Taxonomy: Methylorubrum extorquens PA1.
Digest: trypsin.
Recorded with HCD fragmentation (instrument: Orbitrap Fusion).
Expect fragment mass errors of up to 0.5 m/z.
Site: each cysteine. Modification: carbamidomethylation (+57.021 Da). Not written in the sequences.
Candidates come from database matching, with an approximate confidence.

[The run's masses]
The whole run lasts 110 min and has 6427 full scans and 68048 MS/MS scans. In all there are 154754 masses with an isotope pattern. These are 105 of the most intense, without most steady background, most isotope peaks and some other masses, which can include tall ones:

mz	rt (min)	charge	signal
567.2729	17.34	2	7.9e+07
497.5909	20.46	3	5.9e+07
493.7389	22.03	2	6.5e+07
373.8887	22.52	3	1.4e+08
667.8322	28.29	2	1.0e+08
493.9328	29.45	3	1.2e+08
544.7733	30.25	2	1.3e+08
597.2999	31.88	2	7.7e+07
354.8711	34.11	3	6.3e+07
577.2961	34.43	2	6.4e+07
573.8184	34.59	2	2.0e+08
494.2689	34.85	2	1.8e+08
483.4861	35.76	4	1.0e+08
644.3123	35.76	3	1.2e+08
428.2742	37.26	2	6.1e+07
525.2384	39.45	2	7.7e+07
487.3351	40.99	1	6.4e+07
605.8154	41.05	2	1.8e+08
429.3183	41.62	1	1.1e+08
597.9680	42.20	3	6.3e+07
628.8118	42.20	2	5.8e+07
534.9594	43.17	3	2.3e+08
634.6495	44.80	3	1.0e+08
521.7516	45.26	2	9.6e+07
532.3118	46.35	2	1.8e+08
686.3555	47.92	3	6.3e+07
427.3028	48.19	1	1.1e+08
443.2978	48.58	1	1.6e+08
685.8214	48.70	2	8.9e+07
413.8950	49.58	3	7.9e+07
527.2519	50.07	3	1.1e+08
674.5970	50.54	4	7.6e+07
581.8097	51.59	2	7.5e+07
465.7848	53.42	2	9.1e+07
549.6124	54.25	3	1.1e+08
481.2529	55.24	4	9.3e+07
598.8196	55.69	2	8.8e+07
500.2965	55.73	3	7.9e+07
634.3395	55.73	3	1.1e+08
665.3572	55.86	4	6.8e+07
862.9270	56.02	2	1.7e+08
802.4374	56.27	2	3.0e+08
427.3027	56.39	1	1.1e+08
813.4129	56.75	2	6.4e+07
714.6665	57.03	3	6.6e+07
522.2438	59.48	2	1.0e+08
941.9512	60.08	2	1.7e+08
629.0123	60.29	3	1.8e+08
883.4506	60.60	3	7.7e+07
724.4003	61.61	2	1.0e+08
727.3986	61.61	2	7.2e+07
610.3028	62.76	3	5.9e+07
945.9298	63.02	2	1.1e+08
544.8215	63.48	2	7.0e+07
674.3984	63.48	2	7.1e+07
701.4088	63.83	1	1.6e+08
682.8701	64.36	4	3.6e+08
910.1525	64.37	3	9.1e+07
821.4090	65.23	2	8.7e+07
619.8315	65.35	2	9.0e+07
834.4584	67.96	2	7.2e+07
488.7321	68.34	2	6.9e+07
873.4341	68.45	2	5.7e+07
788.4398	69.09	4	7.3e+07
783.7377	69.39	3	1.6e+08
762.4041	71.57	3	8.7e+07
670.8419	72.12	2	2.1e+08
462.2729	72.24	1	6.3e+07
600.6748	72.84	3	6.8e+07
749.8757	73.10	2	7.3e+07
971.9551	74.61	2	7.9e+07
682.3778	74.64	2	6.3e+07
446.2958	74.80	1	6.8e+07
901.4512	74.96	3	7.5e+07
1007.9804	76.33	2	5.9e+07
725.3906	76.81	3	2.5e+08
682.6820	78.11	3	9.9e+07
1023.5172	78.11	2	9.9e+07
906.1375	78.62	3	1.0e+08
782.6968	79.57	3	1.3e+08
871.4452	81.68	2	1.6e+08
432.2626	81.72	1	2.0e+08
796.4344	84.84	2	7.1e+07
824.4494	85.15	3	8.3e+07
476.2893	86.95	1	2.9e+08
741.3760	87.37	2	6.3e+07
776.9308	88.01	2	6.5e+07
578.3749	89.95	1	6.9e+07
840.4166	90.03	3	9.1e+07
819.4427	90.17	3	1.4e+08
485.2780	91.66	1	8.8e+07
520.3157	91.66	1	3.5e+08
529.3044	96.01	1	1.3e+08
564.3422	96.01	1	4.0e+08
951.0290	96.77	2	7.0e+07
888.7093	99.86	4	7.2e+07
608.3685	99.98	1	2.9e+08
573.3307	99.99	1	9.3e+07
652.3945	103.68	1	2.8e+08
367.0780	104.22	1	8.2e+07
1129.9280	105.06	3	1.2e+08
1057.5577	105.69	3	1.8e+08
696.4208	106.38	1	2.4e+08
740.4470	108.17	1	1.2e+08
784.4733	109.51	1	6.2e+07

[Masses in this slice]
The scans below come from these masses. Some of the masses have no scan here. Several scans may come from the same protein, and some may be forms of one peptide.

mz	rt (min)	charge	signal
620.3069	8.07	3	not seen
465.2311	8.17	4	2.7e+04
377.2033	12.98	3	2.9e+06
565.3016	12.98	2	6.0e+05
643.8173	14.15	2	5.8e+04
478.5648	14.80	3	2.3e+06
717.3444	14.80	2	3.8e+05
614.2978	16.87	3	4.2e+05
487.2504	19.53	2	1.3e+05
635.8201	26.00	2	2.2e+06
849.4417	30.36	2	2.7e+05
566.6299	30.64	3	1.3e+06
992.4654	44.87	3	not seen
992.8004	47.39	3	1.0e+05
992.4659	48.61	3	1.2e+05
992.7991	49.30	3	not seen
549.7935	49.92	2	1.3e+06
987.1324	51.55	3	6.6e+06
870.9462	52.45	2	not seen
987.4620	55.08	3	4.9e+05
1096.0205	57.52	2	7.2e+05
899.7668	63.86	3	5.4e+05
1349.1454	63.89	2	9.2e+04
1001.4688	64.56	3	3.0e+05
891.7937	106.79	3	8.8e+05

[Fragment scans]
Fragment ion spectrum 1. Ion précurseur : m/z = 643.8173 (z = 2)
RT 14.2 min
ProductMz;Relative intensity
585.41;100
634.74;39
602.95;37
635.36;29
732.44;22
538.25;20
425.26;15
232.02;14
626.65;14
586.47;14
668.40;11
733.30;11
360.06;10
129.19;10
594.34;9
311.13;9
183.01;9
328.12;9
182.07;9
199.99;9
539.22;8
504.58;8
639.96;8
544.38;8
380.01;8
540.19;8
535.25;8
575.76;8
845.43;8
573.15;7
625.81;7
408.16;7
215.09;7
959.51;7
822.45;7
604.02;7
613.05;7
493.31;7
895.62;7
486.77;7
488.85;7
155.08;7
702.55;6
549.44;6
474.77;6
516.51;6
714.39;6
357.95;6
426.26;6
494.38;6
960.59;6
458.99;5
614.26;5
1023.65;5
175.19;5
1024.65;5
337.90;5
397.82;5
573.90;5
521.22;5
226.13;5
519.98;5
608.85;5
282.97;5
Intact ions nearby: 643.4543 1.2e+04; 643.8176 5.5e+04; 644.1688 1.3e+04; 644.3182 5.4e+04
Ion assignments: 175.19 -> y1, 182.07 -> b2-H2O, 183.01 -> b2-NH3, 199.99 -> b2, 215.09 -> y2-NH3, 232.02 -> y2, 311.13 -> b3-NH3, 328.12 -> b3, 360.06 -> y3, 425.26 -> b4-NH3, 426.26 -> b4-NH3 M+1, 538.25 -> b5-NH3, 539.22 -> b5-NH3 M+1, 544.38 -> y9++, 585.41 -> y5, 586.47 -> y5 M+1, 634.74 -> prec-H2O++, 732.44 -> y6, 733.30 -> y6 M+1, 845.43 -> y7, 959.51 -> y8, 960.59 -> y8 M+1
Rank 1: QAQNLM(ox)PQQGR
Assignment confidence: high
Alternative assignments: none found
Source protein: Uncharacterized protein (KEC54_21510, A0AAX3WC83, Methylorubrum extorquens)

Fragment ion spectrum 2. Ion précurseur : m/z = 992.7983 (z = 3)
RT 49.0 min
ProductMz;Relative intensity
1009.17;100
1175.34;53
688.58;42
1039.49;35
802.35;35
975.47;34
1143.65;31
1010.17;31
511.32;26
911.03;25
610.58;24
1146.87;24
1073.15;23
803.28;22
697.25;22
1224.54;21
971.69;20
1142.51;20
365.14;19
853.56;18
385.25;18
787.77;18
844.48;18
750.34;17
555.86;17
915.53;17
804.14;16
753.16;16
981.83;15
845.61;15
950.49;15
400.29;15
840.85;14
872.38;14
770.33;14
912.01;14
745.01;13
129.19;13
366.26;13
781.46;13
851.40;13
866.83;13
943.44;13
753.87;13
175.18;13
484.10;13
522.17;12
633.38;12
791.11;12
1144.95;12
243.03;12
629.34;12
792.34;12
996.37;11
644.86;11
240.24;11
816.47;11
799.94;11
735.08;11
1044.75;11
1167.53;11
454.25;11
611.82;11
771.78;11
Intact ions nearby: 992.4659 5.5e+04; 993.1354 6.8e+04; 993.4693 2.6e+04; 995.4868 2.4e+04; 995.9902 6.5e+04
Ion assignments: 175.18 -> y1, 243.03 -> b2, 511.32 -> b5-H2O, 633.38 -> y6, 770.33 -> y8-NH3, 872.38 -> b9-NH3, 911.03 -> y17++, 915.53 -> y9, 943.44 -> b10-NH3, 1009.17 -> y19++, 1039.49 -> b11-H2O, 1044.75 -> y20++, 1073.15 -> y21++, 1146.87 -> y22++, 1175.34 -> y23++, 1224.54 -> y24++
Rank 1: ELGTQVGM(ox)GAPVSEPDYGQ(deam)QKGPNDTAGR
Assignment confidence: very low
Alternative assignments: ELGTQVGM(ox)GAPVSEPDYGQQ(deam)KGPNDTAGR (very low); ELGTQVGM(ox)GAPVSEPDYGQQKGPNDTAGR at M+1 (very low)
Source protein: Uncharacterized protein (KEC54_21510, A0AAX3WC83, Methylorubrum extorquens), if the peptide is right

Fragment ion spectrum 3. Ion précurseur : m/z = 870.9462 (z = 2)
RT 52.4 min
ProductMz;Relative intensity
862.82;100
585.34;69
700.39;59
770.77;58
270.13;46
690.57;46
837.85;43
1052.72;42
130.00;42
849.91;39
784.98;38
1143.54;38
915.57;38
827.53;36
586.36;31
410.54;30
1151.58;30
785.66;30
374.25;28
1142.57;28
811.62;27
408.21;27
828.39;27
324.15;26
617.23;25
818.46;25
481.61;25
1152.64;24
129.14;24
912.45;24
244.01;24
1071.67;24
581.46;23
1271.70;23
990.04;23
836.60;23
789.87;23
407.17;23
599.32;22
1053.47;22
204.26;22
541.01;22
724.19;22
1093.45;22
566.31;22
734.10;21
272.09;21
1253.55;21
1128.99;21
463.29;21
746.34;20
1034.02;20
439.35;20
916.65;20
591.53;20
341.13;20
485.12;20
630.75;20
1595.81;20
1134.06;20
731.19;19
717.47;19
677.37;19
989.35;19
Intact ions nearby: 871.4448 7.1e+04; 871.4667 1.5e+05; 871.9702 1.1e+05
Ion assignments: 244.01 -> b2, 581.46 -> b5-H2O, 585.34 -> y5, 586.36 -> y5 M+1, 599.32 -> b5, 784.98 -> y14++, 862.82 -> prec-NH3++, 912.45 -> b8, 1071.67 -> y9, 1142.57 -> y10, 1253.55 -> b11
Rank 1: (carb)-EAVKQAQNLMPQQGR
Assignment confidence: low
Alternative assignments: none found
Source protein: Uncharacterized protein (KEC54_21510, A0AAX3WC83, Methylorubrum extorquens), if the peptide is right

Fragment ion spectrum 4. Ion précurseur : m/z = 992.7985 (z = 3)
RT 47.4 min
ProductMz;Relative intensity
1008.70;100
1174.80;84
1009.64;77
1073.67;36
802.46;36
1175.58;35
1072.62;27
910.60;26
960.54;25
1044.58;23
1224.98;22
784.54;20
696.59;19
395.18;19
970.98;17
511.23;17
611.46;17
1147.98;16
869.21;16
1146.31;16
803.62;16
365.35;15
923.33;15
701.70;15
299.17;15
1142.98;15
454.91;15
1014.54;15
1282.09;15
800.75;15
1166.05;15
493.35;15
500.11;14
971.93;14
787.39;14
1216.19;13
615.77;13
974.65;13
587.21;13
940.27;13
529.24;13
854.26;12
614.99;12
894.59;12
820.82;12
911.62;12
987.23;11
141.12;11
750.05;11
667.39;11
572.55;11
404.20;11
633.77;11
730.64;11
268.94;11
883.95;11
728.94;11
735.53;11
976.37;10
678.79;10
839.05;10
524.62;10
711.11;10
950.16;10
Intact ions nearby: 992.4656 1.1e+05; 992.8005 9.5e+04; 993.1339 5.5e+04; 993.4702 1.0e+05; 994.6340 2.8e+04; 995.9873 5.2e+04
Ion assignments: 404.20 -> y4, 511.23 -> b5-H2O, 529.24 -> b5, 614.99 -> y12++, 667.39 -> b7-H2O, 696.59 -> y20+++ or y13++, 735.53 -> b15++, 787.39 -> y8, 802.46 -> y15++, 910.60 -> y17++, 960.54 -> b10, 1008.70 -> y19++, 1072.62 -> y21++, 1146.31 -> y22++, 1174.80 -> y23++
Rank 1: ELGTQVGM(ox)GAPVSEPDYGQQKGPNDTAGR at M+1
Assignment confidence: fairly high
Alternative assignments: none found
Source protein: Uncharacterized protein (KEC54_21510, A0AAX3WC83, Methylorubrum extorquens)

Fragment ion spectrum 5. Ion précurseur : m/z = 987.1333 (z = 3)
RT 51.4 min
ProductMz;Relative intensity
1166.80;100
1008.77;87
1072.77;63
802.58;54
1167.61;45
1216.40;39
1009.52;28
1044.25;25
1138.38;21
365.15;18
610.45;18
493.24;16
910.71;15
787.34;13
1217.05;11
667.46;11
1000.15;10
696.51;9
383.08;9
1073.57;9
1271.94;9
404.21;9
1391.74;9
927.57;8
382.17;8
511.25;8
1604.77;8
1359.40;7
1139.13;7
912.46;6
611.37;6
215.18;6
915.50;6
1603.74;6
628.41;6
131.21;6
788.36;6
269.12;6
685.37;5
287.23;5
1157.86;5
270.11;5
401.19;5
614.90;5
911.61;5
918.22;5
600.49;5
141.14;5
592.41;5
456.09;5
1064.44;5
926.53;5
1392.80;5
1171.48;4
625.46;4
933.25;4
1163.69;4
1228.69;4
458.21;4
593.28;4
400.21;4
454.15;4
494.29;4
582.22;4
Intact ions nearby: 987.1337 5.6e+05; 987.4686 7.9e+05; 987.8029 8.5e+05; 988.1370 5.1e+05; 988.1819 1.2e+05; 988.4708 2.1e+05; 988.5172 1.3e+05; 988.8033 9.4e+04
Ion assignments: 383.08 -> b4-H2O, 401.19 -> b4, 404.21 -> y4, 458.21 -> y9++, 511.25 -> b5-H2O, 610.45 -> b6-H2O, 628.41 -> b6, 667.46 -> b7-H2O, 685.37 -> b7, 696.51 -> y13++ or y20+++, 787.34 -> y8, 788.36 -> y8 M+1, 802.58 -> y15++, 910.71 -> y17++, 915.50 -> y9, 926.53 -> b10-H2O, 927.57 -> b10-NH3, 1008.77 -> y19++, 1044.25 -> y20++, 1072.77 -> y21++, 1138.38 -> y22++, 1166.80 -> y23++, 1171.48 -> y11, 1216.40 -> y24++, 1228.69 -> y12, 1359.40 -> y27++, 1391.74 -> y13, 1392.80 -> y13 M+1, 1603.74 -> y15, 1604.77 -> y15 M+1
Rank 1: ELGTQVGMGAPVSEPDYGQQKGPNDTAGR
Assignment confidence: high
Alternative assignments: none found
Source protein: Uncharacterized protein (KEC54_21510, A0AAX3WC83, Methylorubrum extorquens)

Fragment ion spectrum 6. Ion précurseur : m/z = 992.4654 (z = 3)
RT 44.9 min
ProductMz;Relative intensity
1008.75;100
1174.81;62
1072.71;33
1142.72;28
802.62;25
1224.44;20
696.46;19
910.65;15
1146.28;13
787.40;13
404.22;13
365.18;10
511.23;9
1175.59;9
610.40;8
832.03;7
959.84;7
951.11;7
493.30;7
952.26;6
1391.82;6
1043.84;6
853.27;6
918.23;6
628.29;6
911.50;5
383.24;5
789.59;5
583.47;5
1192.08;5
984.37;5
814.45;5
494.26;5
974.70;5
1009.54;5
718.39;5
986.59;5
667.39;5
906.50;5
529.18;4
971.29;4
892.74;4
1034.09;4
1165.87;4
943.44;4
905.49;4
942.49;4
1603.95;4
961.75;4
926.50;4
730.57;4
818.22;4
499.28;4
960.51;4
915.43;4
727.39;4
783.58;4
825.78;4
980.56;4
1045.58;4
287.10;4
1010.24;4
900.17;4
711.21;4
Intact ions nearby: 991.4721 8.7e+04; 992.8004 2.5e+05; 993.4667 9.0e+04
Compared with scan 5, this peptide measures about 16.00 Da heavier. Recurring here: that scan's y8, y9, y13, y15, y15++, y17++, y19++ and y21++. Moved by the same mass, divided by the ion's charge: that scan's y22++ to 1146.28, y23++ to 1174.81, y24++ to 1224.44.
Ion assignments: 383.24 -> b4-H2O, 404.22 -> y4, 511.23 -> b5-H2O, 529.18 -> b5, 610.40 -> b6-H2O, 628.29 -> b6, 667.39 -> b7-H2O, 696.46 -> y13++ or y20+++, 787.40 -> y8, 802.62 -> y15++, 814.45 -> b8-H2O, 910.65 -> y17++, 915.43 -> y9, 942.49 -> b10-H2O, 943.44 -> b10-NH3, 960.51 -> b10, 986.59 -> prec-H2O+++, 1008.75 -> y19++, 1072.71 -> y21++, 1146.28 -> y22++, 1174.81 -> y23++, 1224.44 -> y24++, 1391.82 -> y13, 1603.95 -> y15
Rank 1: ELGTQVGM(ox)GAPVSEPDYGQQKGPNDTAGR
Assignment confidence: high
Alternative assignments: none found
Source protein: Uncharacterized protein (KEC54_21510, A0AAX3WC83, Methylorubrum extorquens)

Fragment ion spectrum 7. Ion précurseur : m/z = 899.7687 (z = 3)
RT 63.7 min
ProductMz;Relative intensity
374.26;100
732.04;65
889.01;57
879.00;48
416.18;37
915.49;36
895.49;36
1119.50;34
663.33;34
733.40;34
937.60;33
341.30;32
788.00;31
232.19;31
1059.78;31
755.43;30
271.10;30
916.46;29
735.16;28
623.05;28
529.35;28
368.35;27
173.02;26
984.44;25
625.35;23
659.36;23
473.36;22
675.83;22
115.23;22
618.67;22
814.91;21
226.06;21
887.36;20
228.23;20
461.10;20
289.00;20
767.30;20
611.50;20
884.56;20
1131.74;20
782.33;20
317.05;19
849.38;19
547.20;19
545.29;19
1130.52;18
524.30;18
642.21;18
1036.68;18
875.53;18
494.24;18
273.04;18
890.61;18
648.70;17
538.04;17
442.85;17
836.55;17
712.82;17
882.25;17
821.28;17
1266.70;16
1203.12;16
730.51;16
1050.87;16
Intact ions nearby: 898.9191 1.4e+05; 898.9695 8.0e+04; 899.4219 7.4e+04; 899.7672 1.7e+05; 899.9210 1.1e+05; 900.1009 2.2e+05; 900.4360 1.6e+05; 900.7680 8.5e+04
Ion assignments: 173.02 -> b1, 232.19 -> y2, 317.05 -> b3, 374.26 -> y4, 461.10 -> b5, 473.36 -> y5, 659.36 -> y7, 675.83 -> b16-H2O++, 730.51 -> y8, 915.49 -> y10, 984.44 -> b24++ or y11-H2O, 1119.50 -> y27++, 1130.52 -> y13
Rank 1: (carb)-ESGGSPGTVGGVSGPVGAAAGSGQADAVAAGR
Assignment confidence: low
Alternative assignments: none found
Source protein: Uncharacterized protein (KEC54_21510, A0AAX3WC83, Methylorubrum extorquens), if the peptide is right

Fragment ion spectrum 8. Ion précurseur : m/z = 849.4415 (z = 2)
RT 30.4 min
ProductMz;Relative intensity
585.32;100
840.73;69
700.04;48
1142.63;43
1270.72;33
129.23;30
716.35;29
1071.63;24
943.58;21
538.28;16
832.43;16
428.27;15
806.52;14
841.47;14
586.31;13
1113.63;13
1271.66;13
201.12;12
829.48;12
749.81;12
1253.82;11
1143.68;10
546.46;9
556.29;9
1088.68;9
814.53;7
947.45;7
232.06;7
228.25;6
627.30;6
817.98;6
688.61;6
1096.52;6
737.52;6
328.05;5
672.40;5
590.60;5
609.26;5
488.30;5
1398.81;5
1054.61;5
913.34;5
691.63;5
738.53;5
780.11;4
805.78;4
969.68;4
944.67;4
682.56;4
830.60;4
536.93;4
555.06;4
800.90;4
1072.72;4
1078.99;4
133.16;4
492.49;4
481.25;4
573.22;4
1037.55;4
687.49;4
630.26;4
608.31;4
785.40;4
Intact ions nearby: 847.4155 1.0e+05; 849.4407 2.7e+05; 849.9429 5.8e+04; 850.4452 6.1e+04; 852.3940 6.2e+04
Against scan 1, this peptide measures about 411.25 Da heavier. Recurring here: scan 1's y2 and y5. Shifted by that mass, divided by the ion's charge: scan 1's y9++ to 749.81 (y13++ here).
Ion assignments: 201.12 -> b2, 232.06 -> y2, 428.27 -> b4, 488.30 -> y4, 538.28 -> b5-H2O, 556.29 -> b5, 585.32 -> y5, 586.31 -> y5 M+1, 609.26 -> b6-H2O, 627.30 -> b6, 700.04 -> y12++, 716.35 -> y6, 737.52 -> b7-H2O, 749.81 -> y13++, 829.48 -> y7, 830.60 -> y7 M+1, 840.73 -> prec-H2O++, 943.58 -> y8, 944.67 -> y8 M+1, 1054.61 -> y9-NH3, 1071.63 -> y9, 1072.72 -> y9 M+1, 1096.52 -> b10-NH3, 1113.63 -> b10, 1142.63 -> y10, 1143.68 -> y10 M+1, 1270.72 -> y11, 1271.66 -> y11 M+1, 1398.81 -> y12
Rank 1: EAVKQAQNLMPQQGR
Assignment confidence: high
Alternative assignments: none found
Source protein: Uncharacterized protein (KEC54_21510, A0AAX3WC83, Methylorubrum extorquens)

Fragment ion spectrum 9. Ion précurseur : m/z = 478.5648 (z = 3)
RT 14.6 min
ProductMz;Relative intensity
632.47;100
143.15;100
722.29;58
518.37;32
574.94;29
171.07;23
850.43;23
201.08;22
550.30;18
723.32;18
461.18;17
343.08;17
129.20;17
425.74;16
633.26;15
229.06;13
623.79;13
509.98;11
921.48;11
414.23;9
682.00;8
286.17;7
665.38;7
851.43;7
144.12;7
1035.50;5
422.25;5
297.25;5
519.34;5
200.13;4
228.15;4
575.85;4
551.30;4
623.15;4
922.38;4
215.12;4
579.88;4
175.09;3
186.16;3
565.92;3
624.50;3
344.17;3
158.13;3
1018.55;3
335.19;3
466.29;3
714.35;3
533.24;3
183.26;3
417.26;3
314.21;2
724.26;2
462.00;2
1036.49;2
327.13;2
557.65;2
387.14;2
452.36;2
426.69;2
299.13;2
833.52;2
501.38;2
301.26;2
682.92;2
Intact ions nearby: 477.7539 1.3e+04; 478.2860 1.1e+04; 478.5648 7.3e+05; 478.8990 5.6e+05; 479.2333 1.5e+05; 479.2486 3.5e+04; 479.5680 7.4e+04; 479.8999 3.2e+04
Ion assignments: 143.15 -> a2, 158.13 -> y1-NH3, 171.07 -> b2, 175.09 -> y1, 286.17 -> b3, 335.19 -> y2, 422.25 -> y3, 425.74 -> y7++, 461.18 -> y8++, 518.37 -> y9++, 533.24 -> y4-NH3, 550.30 -> y4, 551.30 -> y4 M+1, 574.94 -> y10++, 632.47 -> y11++, 665.38 -> y5, 682.00 -> y12++, 722.29 -> y6, 723.32 -> y6 M+1, 850.43 -> y7, 851.43 -> y7 M+1, 921.48 -> y8, 922.38 -> y8 M+1, 1035.50 -> y9, 1036.49 -> y9 M+1
Rank 1: AVDLNAKGDQSCR
Assignment confidence: high
Alternative assignments: none found
Source protein: Uncharacterized protein (KEC54_21510, A0AAX3WC83, Methylorubrum extorquens)

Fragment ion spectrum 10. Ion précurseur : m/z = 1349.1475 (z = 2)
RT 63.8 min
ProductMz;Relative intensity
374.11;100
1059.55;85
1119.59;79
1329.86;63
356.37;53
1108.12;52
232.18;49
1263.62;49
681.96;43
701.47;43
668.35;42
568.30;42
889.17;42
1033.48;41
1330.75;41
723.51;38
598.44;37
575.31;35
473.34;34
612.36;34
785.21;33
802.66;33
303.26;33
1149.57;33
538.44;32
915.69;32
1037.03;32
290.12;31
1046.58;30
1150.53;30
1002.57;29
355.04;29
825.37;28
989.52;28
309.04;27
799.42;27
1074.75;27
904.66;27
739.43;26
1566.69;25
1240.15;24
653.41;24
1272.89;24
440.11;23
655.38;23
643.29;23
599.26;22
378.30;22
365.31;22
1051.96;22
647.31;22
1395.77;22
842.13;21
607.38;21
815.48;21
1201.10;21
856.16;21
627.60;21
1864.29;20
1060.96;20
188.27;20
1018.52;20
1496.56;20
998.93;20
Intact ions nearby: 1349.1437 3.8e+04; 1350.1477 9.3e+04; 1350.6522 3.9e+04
Ion assignments: nothing assigned
Rank 1: no reliable match

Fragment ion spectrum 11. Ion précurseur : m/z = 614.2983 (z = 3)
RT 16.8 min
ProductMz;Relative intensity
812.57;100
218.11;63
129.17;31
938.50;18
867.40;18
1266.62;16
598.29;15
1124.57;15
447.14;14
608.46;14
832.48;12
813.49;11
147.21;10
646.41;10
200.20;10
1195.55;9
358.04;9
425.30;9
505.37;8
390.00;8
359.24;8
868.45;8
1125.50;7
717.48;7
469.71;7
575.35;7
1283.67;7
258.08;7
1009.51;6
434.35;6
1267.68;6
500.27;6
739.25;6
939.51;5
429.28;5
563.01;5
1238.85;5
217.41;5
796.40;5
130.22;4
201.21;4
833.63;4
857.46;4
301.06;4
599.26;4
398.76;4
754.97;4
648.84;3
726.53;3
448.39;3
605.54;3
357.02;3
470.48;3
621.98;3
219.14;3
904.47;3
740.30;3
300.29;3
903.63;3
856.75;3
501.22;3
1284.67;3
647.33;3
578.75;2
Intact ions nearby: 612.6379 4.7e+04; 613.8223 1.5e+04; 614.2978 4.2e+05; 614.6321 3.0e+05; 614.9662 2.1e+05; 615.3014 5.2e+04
Ion assignments: 129.17 -> y1-H2O, 147.21 -> y1, 200.20 -> y2-H2O, 218.11 -> y2, 398.76 -> b7++, 425.30 -> b8-H2O++ or b4-NH3, 429.28 -> y5-H2O, 434.35 -> b8++, 447.14 -> y5, 469.71 -> b9++, 505.37 -> b10++ or y16+++, 563.01 -> b11++, 575.35 -> y6, 598.29 -> b5 or b12++, 608.46 -> prec-H2O+++, 646.41 -> y7, 647.33 -> y7 M+1, 717.48 -> y8, 726.53 -> b15++, 754.97 -> b16++, 796.40 -> b7, 812.57 -> b17++, 832.48 -> y9, 833.63 -> y9 M+1, 867.40 -> b8, 868.45 -> b8 M+1, 903.63 -> y10, 938.50 -> b9, 939.51 -> b9 M+1, 1009.51 -> b10, 1124.57 -> b11, 1125.50 -> b11 M+1, 1195.55 -> b12, 1266.62 -> b13, 1267.68 -> b13 M+1
Rank 1: (pyro)-QSENRPTAAADAAKGGDAK
Assignment confidence: high
Alternative assignments: none found
Source protein: Uncharacterized protein (KEC54_21510, A0AAX3WC83, Methylorubrum extorquens)

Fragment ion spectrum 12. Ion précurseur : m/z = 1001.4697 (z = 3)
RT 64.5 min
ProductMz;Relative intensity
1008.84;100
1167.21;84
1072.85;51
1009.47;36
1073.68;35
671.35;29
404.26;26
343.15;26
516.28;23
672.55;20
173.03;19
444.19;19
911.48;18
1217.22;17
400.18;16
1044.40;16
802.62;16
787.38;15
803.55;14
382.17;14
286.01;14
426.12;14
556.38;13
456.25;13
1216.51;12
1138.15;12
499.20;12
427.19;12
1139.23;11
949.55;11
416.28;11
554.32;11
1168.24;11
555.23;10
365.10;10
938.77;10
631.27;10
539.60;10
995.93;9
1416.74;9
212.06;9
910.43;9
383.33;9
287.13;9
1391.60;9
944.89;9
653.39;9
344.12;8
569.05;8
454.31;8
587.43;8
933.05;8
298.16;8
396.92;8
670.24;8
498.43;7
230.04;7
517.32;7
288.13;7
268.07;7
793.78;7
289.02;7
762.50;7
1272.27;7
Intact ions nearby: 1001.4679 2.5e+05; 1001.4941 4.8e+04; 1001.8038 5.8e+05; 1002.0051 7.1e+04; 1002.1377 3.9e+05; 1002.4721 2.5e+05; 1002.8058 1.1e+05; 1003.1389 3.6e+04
Relative to scan 5, the neutral mass is about 43.01 Da heavier. Recurring here: that scan's y8, y13, y15++, y17++, y19++, y21++, y22++ and y24++. Shifted by that mass: scan 5's b4 to 444.19, b6 to 671.35.
Ion assignments: 173.03 -> b1, 268.07 -> b2-H2O, 343.15 -> b3, 404.26 -> y4, 426.12 -> b4-H2O, 444.19 -> b4, 554.32 -> b5-H2O, 653.39 -> b6-H2O, 671.35 -> b6, 787.38 -> y8, 802.62 -> y15++, 910.43 -> y17++, 1008.84 -> y19++, 1044.40 -> b20++ or y20++, 1072.85 -> y21++, 1138.15 -> y22++, 1216.51 -> y24++, 1391.60 -> y13
Rank 1: (carb)-ELGTQVGMGAPVSEPDYGQQKGPNDTAGR
Assignment confidence: fairly high
Alternative assignments: none found
Source protein: Uncharacterized protein (KEC54_21510, A0AAX3WC83, Methylorubrum extorquens)

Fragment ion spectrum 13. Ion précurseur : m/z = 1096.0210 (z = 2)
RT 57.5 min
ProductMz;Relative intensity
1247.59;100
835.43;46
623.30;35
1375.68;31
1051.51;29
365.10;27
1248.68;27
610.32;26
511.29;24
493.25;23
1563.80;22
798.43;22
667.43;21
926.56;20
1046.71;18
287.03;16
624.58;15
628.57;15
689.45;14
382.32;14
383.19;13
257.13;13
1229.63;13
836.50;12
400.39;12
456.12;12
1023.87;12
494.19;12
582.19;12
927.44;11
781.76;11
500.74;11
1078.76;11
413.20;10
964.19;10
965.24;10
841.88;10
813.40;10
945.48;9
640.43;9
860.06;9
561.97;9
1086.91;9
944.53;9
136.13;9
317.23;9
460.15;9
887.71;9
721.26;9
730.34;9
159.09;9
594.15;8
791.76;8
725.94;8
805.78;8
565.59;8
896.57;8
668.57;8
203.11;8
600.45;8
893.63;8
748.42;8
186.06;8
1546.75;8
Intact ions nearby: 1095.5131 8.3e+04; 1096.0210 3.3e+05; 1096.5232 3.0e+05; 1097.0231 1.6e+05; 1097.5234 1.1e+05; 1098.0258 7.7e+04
Compared with scan 5, this peptide measures about 768.35 Da lighter. Shifted by that mass, divided by the ion's charge: that scan's y12 to 460.15 (y4 here), y13 to 623.30 (y5 here), y15 to 835.43 (y7 here), y19++ to 624.58 (y11++ here).
Ion assignments: 136.13 -> imm. Y, 257.13 -> y2-H2O, 460.15 -> y4, 511.29 -> b5-H2O, 600.45 -> a6, 610.32 -> b6-H2O, 623.30 -> y5, 624.58 -> y11++, 667.43 -> b7-H2O, 668.57 -> b7-H2O M+1, 798.43 -> b8-H2O, 835.43 -> y7, 836.50 -> y7 M+1, 926.56 -> b10-H2O, 944.53 -> b10, 1051.51 -> y9, 1086.91 -> prec-H2O++, 1229.63 -> y11-H2O, 1247.59 -> y11, 1248.68 -> y11 M+1, 1375.68 -> y13, 1546.75 -> y15-NH3, 1563.80 -> y15
Rank 1: ELGTQVGMGAPVSEPDYGQQK
Assignment confidence: fairly high
Alternative assignments: none found
Source protein: Uncharacterized protein (KEC54_21510, A0AAX3WC83, Methylorubrum extorquens)

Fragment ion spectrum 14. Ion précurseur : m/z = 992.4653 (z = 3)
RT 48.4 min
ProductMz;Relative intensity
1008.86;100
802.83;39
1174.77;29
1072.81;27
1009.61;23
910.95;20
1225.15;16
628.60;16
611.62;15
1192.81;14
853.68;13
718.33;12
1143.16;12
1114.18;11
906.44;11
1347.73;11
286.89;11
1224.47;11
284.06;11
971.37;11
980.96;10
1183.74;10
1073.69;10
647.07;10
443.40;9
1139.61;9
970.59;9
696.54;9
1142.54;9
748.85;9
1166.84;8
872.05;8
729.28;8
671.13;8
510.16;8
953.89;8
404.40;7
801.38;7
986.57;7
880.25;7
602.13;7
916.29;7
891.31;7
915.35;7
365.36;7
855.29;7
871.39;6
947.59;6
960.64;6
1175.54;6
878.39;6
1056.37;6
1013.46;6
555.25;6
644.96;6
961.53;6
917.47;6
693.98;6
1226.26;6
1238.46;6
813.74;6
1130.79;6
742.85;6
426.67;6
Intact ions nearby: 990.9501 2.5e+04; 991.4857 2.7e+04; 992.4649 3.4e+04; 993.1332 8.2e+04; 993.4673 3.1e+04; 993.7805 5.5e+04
The same precursor as scan 6, but 3 min later. The peaks in common include scan 6's y4, y9, y15++, y19++, y21++, y23++ and y24++.
Ion assignments: 404.40 -> y4, 696.54 -> y13++ or y20+++, 802.83 -> y15++, 871.39 -> b9-H2O, 915.35 -> y9, 986.57 -> prec-H2O+++, 1008.86 -> y19++, 1072.81 -> y21++, 1139.61 -> b12-NH3, 1174.77 -> y23++, 1224.47 -> y24++
Rank 1: ELGTQVGM(ox)GAPVSEPDYGQQKGPNDTAGR
Assignment confidence: fairly high
Alternative assignments: none found
Source protein: Uncharacterized protein (KEC54_21510, A0AAX3WC83, Methylorubrum extorquens)

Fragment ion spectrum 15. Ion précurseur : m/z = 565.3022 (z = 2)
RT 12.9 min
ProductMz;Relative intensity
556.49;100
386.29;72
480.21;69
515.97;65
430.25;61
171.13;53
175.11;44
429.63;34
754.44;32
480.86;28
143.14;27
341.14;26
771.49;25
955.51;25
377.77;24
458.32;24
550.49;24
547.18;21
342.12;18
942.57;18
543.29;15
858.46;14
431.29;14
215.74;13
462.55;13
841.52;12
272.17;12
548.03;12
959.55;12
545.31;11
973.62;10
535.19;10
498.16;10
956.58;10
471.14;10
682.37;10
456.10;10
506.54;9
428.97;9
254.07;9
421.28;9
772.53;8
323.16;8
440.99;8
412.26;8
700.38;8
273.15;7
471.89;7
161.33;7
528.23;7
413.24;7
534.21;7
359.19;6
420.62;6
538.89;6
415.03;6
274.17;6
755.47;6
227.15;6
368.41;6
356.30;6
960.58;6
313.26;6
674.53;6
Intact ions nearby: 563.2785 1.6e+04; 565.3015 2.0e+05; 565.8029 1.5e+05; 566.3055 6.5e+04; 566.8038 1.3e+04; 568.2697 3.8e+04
Ion assignments: 143.14 -> a2, 171.13 -> b2, 175.11 -> y1, 254.07 -> b3-H2O, 272.17 -> b3, 313.26 -> y2-H2O, 341.14 -> b4-H2O, 359.19 -> b4, 386.29 -> y6++, 412.26 -> y3-H2O, 429.63 -> y7++, 430.25 -> y3, 431.29 -> y3 M+1, 480.21 -> y8++, 515.97 -> y9++, 528.23 -> y4-NH3, 545.31 -> y4, 556.49 -> prec-H2O++, 682.37 -> b7-H2O, 700.38 -> b7, 754.44 -> y6-NH3, 755.47 -> y6-NH3 M+1, 771.49 -> y6, 772.53 -> y6 M+1, 858.46 -> y7, 955.51 -> b9, 956.58 -> b9 M+1, 959.55 -> y8, 960.58 -> y8 M+1
Rank 1: VATSPEDVRR
Assignment confidence: high
Alternative assignments: none found
Source protein: Uncharacterized protein (KEC54_21510, A0AAX3WC83, Methylorubrum extorquens)

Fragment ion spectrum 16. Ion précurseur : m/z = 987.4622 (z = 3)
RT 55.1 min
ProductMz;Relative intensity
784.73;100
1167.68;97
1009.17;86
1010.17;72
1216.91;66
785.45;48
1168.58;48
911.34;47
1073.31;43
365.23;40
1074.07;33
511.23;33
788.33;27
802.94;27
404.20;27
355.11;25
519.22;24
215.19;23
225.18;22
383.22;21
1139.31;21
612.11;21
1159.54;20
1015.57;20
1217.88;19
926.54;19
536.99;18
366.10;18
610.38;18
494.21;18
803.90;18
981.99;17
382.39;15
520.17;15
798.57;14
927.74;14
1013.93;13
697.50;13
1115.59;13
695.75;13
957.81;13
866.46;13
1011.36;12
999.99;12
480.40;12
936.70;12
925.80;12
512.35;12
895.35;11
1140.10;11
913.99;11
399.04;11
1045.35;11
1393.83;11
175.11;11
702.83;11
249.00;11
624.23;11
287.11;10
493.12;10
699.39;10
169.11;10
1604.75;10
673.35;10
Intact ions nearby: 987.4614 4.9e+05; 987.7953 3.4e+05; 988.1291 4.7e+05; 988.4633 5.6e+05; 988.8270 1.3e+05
Compared with scan 5, the neutral mass is about 0.99 Da heavier. The peaks in common include that scan's y4, y15++ and y19++.
Ion assignments: 175.11 -> y1, 215.19 -> a2 or y2-NH3, 225.18 -> b2-H2O, 383.22 -> b4-H2O, 404.20 -> y4, 511.23 -> b5-H2O, 512.35 -> b5-H2O M+1, 519.22 -> y5, 610.38 -> b6-H2O, 673.35 -> y19+++, 784.73 -> b16++, 788.33 -> y8, 802.94 -> y15++, 866.46 -> b17++, 895.35 -> b18++, 911.34 -> y17++, 926.54 -> b10-H2O, 999.99 -> y19-H2O++, 1009.17 -> y19++, 1013.93 -> b20-H2O++, 1073.31 -> y21++, 1115.59 -> b22++, 1216.91 -> y24++, 1393.83 -> b28++, 1604.75 -> y15
Rank 1: ELGTQVGMGAPVSEPDYGQQKGPN(deam)DTAGR
Assignment confidence: fairly high
Alternative assignments: none found
Source protein: Uncharacterized protein (KEC54_21510, A0AAX3WC83, Methylorubrum extorquens)

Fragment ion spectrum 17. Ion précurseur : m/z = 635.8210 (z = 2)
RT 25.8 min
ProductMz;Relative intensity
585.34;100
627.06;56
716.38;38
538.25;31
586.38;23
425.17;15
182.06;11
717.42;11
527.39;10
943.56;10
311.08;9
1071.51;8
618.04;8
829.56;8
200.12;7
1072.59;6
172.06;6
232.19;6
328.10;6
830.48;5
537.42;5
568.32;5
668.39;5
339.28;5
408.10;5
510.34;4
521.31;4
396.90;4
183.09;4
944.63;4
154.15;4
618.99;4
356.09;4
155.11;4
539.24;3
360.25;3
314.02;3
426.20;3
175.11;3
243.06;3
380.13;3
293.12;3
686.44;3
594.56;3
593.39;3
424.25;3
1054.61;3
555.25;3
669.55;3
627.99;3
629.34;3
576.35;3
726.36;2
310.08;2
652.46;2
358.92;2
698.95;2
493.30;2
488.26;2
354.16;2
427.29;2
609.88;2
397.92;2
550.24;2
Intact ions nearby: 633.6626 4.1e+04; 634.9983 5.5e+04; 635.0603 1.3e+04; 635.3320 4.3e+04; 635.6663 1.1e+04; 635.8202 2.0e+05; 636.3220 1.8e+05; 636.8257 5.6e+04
Relative to scan 1, the neutral mass is about 15.99 Da lighter. Shared peaks include that scan's b2, b3, y1, y2, y3 and y5. Moved by the same mass: that scan's y6 to 716.38, y7 to 829.56, y8 to 943.56.
Ion assignments: 172.06 -> a2, 175.11 -> y1, 182.06 -> b2-H2O, 200.12 -> b2, 232.19 -> y2, 310.08 -> b3-H2O, 311.08 -> b3-NH3, 328.10 -> b3, 360.25 -> y3, 424.25 -> b4-H2O, 425.17 -> b4-NH3, 426.20 -> b4-NH3 M+1, 488.26 -> y4, 527.39 -> a5 or y9-H2O++, 538.25 -> b5-NH3, 539.24 -> b5-NH3 M+1, 555.25 -> b5, 568.32 -> y5-NH3, 585.34 -> y5, 586.38 -> y5 M+1, 627.06 -> prec-H2O++, 668.39 -> b6-H2O, 669.55 -> b6-H2O M+1, 686.44 -> b6, 716.38 -> y6, 717.42 -> y6 M+1, 829.56 -> y7, 943.56 -> y8, 944.63 -> y8 M+1, 1054.61 -> y9-NH3, 1071.51 -> y9, 1072.59 -> y9 M+1
Rank 1: QAQNLMPQQGR
Assignment confidence: high
Alternative assignments: none found
Source protein: Uncharacterized protein (KEC54_21510, A0AAX3WC83, Methylorubrum extorquens)

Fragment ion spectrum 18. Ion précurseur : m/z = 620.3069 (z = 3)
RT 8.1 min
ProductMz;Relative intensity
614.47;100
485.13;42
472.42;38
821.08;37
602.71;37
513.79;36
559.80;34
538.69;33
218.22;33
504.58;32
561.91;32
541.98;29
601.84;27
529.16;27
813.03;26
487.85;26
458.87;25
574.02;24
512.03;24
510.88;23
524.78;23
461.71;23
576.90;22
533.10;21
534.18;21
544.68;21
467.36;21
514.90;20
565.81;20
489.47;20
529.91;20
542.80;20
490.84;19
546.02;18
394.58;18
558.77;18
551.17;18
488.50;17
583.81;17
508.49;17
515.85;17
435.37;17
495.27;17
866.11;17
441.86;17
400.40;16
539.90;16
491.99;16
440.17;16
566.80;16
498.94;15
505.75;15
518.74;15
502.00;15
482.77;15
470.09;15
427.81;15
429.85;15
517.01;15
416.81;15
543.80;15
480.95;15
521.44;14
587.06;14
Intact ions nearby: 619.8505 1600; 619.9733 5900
Ion assignments: nothing assigned
Rank 1: no peptide assigned

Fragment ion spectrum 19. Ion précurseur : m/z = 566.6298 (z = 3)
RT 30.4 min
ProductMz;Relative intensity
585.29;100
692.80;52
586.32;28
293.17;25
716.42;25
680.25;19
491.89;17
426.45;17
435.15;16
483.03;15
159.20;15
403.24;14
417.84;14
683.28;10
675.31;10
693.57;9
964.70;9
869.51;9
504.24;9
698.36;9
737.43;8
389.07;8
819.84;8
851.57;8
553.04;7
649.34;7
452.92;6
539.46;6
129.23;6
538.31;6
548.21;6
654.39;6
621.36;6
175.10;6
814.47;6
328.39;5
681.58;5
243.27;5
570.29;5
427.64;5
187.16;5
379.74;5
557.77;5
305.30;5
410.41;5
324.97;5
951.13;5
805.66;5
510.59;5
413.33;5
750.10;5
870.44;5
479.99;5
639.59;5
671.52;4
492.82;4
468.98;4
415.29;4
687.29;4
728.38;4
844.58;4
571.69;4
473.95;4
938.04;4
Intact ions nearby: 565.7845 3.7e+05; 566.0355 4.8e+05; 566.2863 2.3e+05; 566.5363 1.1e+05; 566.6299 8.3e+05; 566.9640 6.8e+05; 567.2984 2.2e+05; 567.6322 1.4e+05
Compared with scan 17, the neutral mass is about 427.24 Da heavier. Shared peaks include that scan's y1, y5 and y6.
Ion assignments: 175.10 -> y1, 293.17 -> y5++, 415.29 -> y7++, 426.45 -> b8-H2O++, 435.15 -> b8++, 483.03 -> b9-H2O++, 491.89 -> b9++, 538.31 -> b5-H2O, 585.29 -> y5, 586.32 -> y5 M+1, 698.36 -> y6-H2O, 716.42 -> y6, 737.43 -> b7-H2O, 851.57 -> b8-H2O, 869.51 -> b8, 870.44 -> b8 M+1
Rank 1: EAVKQAQNLMPQQGR
Assignment confidence: fairly high
Alternative assignments: none found
Source protein: Uncharacterized protein (KEC54_21510, A0AAX3WC83, Methylorubrum extorquens)

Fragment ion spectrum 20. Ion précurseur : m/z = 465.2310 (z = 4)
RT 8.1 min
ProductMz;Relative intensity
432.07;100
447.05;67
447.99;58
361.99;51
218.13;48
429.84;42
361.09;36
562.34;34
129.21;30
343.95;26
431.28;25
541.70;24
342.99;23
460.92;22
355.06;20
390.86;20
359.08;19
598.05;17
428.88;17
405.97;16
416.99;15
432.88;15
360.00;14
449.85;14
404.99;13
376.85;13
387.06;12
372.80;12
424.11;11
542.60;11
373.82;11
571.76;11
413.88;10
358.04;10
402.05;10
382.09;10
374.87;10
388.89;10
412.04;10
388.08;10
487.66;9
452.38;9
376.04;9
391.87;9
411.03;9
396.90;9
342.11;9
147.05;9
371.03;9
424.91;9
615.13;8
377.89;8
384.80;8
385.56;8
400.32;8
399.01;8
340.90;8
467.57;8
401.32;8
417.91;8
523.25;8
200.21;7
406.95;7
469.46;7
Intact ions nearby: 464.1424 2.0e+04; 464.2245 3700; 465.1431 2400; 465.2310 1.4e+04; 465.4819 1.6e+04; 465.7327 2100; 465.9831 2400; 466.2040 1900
Against scan 11, this peptide measures about 17.02 Da heavier. Recurring here: scan 11's y1, y2 and y5.
Ion assignments: 147.05 -> y1, 200.21 -> y2-H2O, 218.13 -> y2, 416.99 -> y9++, 447.05 -> y5, 452.38 -> y10++, 460.92 -> prec-H2O++++, 467.57 -> y15+++, 469.46 -> b9-H2O++, 487.66 -> y11++, 523.25 -> y12++, 562.34 -> b11-H2O++
Rank 1: QSENRPTAAADAAKGGDAK
Assignment confidence: high
Alternative assignments: none found
Source protein: Uncharacterized protein (KEC54_21510, A0AAX3WC83, Methylorubrum extorquens)

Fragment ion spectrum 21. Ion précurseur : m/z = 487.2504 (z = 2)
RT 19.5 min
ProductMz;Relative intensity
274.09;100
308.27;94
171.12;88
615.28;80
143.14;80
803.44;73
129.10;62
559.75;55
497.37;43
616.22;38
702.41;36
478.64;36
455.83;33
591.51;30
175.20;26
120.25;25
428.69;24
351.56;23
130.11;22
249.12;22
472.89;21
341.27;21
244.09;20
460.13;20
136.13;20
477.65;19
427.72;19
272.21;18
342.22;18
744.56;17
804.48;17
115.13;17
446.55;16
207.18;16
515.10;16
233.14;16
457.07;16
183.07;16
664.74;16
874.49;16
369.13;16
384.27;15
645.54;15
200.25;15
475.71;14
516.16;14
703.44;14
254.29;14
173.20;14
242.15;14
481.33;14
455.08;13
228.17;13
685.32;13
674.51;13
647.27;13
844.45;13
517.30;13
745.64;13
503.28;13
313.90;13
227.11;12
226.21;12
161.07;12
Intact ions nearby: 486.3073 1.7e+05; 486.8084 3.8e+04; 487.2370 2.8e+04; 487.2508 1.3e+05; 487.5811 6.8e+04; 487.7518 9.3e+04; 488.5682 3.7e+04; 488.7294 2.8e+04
Relative to scan 15, this peptide measures about 156.10 Da lighter. Shared peaks include that scan's b2, b3 and y1. Shifted by that mass, divided by the ion's charge: that scan's y3 to 274.09 (y2 here), y6 to 615.28 (y5 here), y6++ to 308.27 (y5++ here), y7 to 702.41 (y6 here), y8 to 803.44 (y7 here).
Ion assignments: 143.14 -> a2, 171.12 -> b2, 175.20 -> y1, 244.09 -> a3, 254.29 -> b3-H2O, 272.21 -> b3, 274.09 -> y2, 308.27 -> y5++, 341.27 -> b4-H2O, 478.64 -> prec-H2O++, 615.28 -> y5, 616.22 -> y5 M+1, 685.32 -> y6-NH3, 702.41 -> y6, 703.44 -> y6 M+1, 803.44 -> y7, 804.48 -> y7 M+1, 874.49 -> y8
Rank 1: VATSPEDVR
Assignment confidence: high
Alternative assignments: none found
Source protein: Uncharacterized protein (KEC54_21510, A0AAX3WC83, Methylorubrum extorquens)

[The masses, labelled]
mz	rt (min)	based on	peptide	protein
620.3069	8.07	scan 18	unassigned	-
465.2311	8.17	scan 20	QSENRPTAAADAAKGGDAK	Uncharacterized protein (A0AAX3WC83)
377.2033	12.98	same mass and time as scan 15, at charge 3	VATSPEDVRR	Uncharacterized protein (A0AAX3WC83)
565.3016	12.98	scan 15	VATSPEDVRR	Uncharacterized protein (A0AAX3WC83)
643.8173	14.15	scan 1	QAQNLM(ox)PQQGR	Uncharacterized protein (A0AAX3WC83)
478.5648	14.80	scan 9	AVDLNAKGDQSCR	Uncharacterized protein (A0AAX3WC83)
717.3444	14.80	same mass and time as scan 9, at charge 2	AVDLNAKGDQSCR	Uncharacterized protein (A0AAX3WC83)
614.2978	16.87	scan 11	(pyro)-QSENRPTAAADAAKGGDAK	Uncharacterized protein (A0AAX3WC83)
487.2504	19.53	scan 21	VATSPEDVR	Uncharacterized protein (A0AAX3WC83)
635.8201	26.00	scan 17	QAQNLMPQQGR	Uncharacterized protein (A0AAX3WC83)
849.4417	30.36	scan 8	EAVKQAQNLMPQQGR	Uncharacterized protein (A0AAX3WC83)
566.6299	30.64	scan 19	EAVKQAQNLMPQQGR	Uncharacterized protein (A0AAX3WC83)
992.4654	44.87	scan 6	ELGTQVGM(ox)GAPVSEPDYGQQKGPNDTAGR	Uncharacterized protein (A0AAX3WC83)
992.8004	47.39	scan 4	ELGTQVGM(ox)GAPVSEPDYGQQKGPNDTAGR at M+1	Uncharacterized protein (A0AAX3WC83)
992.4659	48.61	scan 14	ELGTQVGM(ox)GAPVSEPDYGQQKGPNDTAGR	Uncharacterized protein (A0AAX3WC83)
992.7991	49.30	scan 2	ELGTQVGM(ox)GAPVSEPDYGQ(deam)QKGPNDTAGR (only a guess)	Uncharacterized protein (A0AAX3WC83), if the peptide is right
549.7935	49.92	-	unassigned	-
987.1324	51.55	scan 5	ELGTQVGMGAPVSEPDYGQQKGPNDTAGR	Uncharacterized protein (A0AAX3WC83)
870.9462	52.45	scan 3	(carb)-EAVKQAQNLMPQQGR (uncertain)	Uncharacterized protein (A0AAX3WC83), if the peptide is right
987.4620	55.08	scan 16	ELGTQVGMGAPVSEPDYGQQKGPN(deam)DTAGR	Uncharacterized protein (A0AAX3WC83)
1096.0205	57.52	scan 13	ELGTQVGMGAPVSEPDYGQQK	Uncharacterized protein (A0AAX3WC83)
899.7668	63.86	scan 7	(carb)-ESGGSPGTVGGVSGPVGAAAGSGQADAVAAGR (only a guess)	Uncharacterized protein (A0AAX3WC83), if the peptide is right
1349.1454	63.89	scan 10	unassigned	-
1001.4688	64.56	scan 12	(carb)-ELGTQVGMGAPVSEPDYGQQKGPNDTAGR	Uncharacterized protein (A0AAX3WC83)
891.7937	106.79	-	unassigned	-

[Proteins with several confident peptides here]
- Scans 1, 4, 5, 6, 8, 9, 11, 12, 13, 14, 15, 16, 17, 19, 20 and 21: 8 peptides of Uncharacterized protein (KEC54_21510, A0AAX3WC83, Methylorubrum extorquens). These scans cover residues 40-68, 131-159 and 180-207 of its 207 residues. Scans 2, 3 and 7 may belong here too.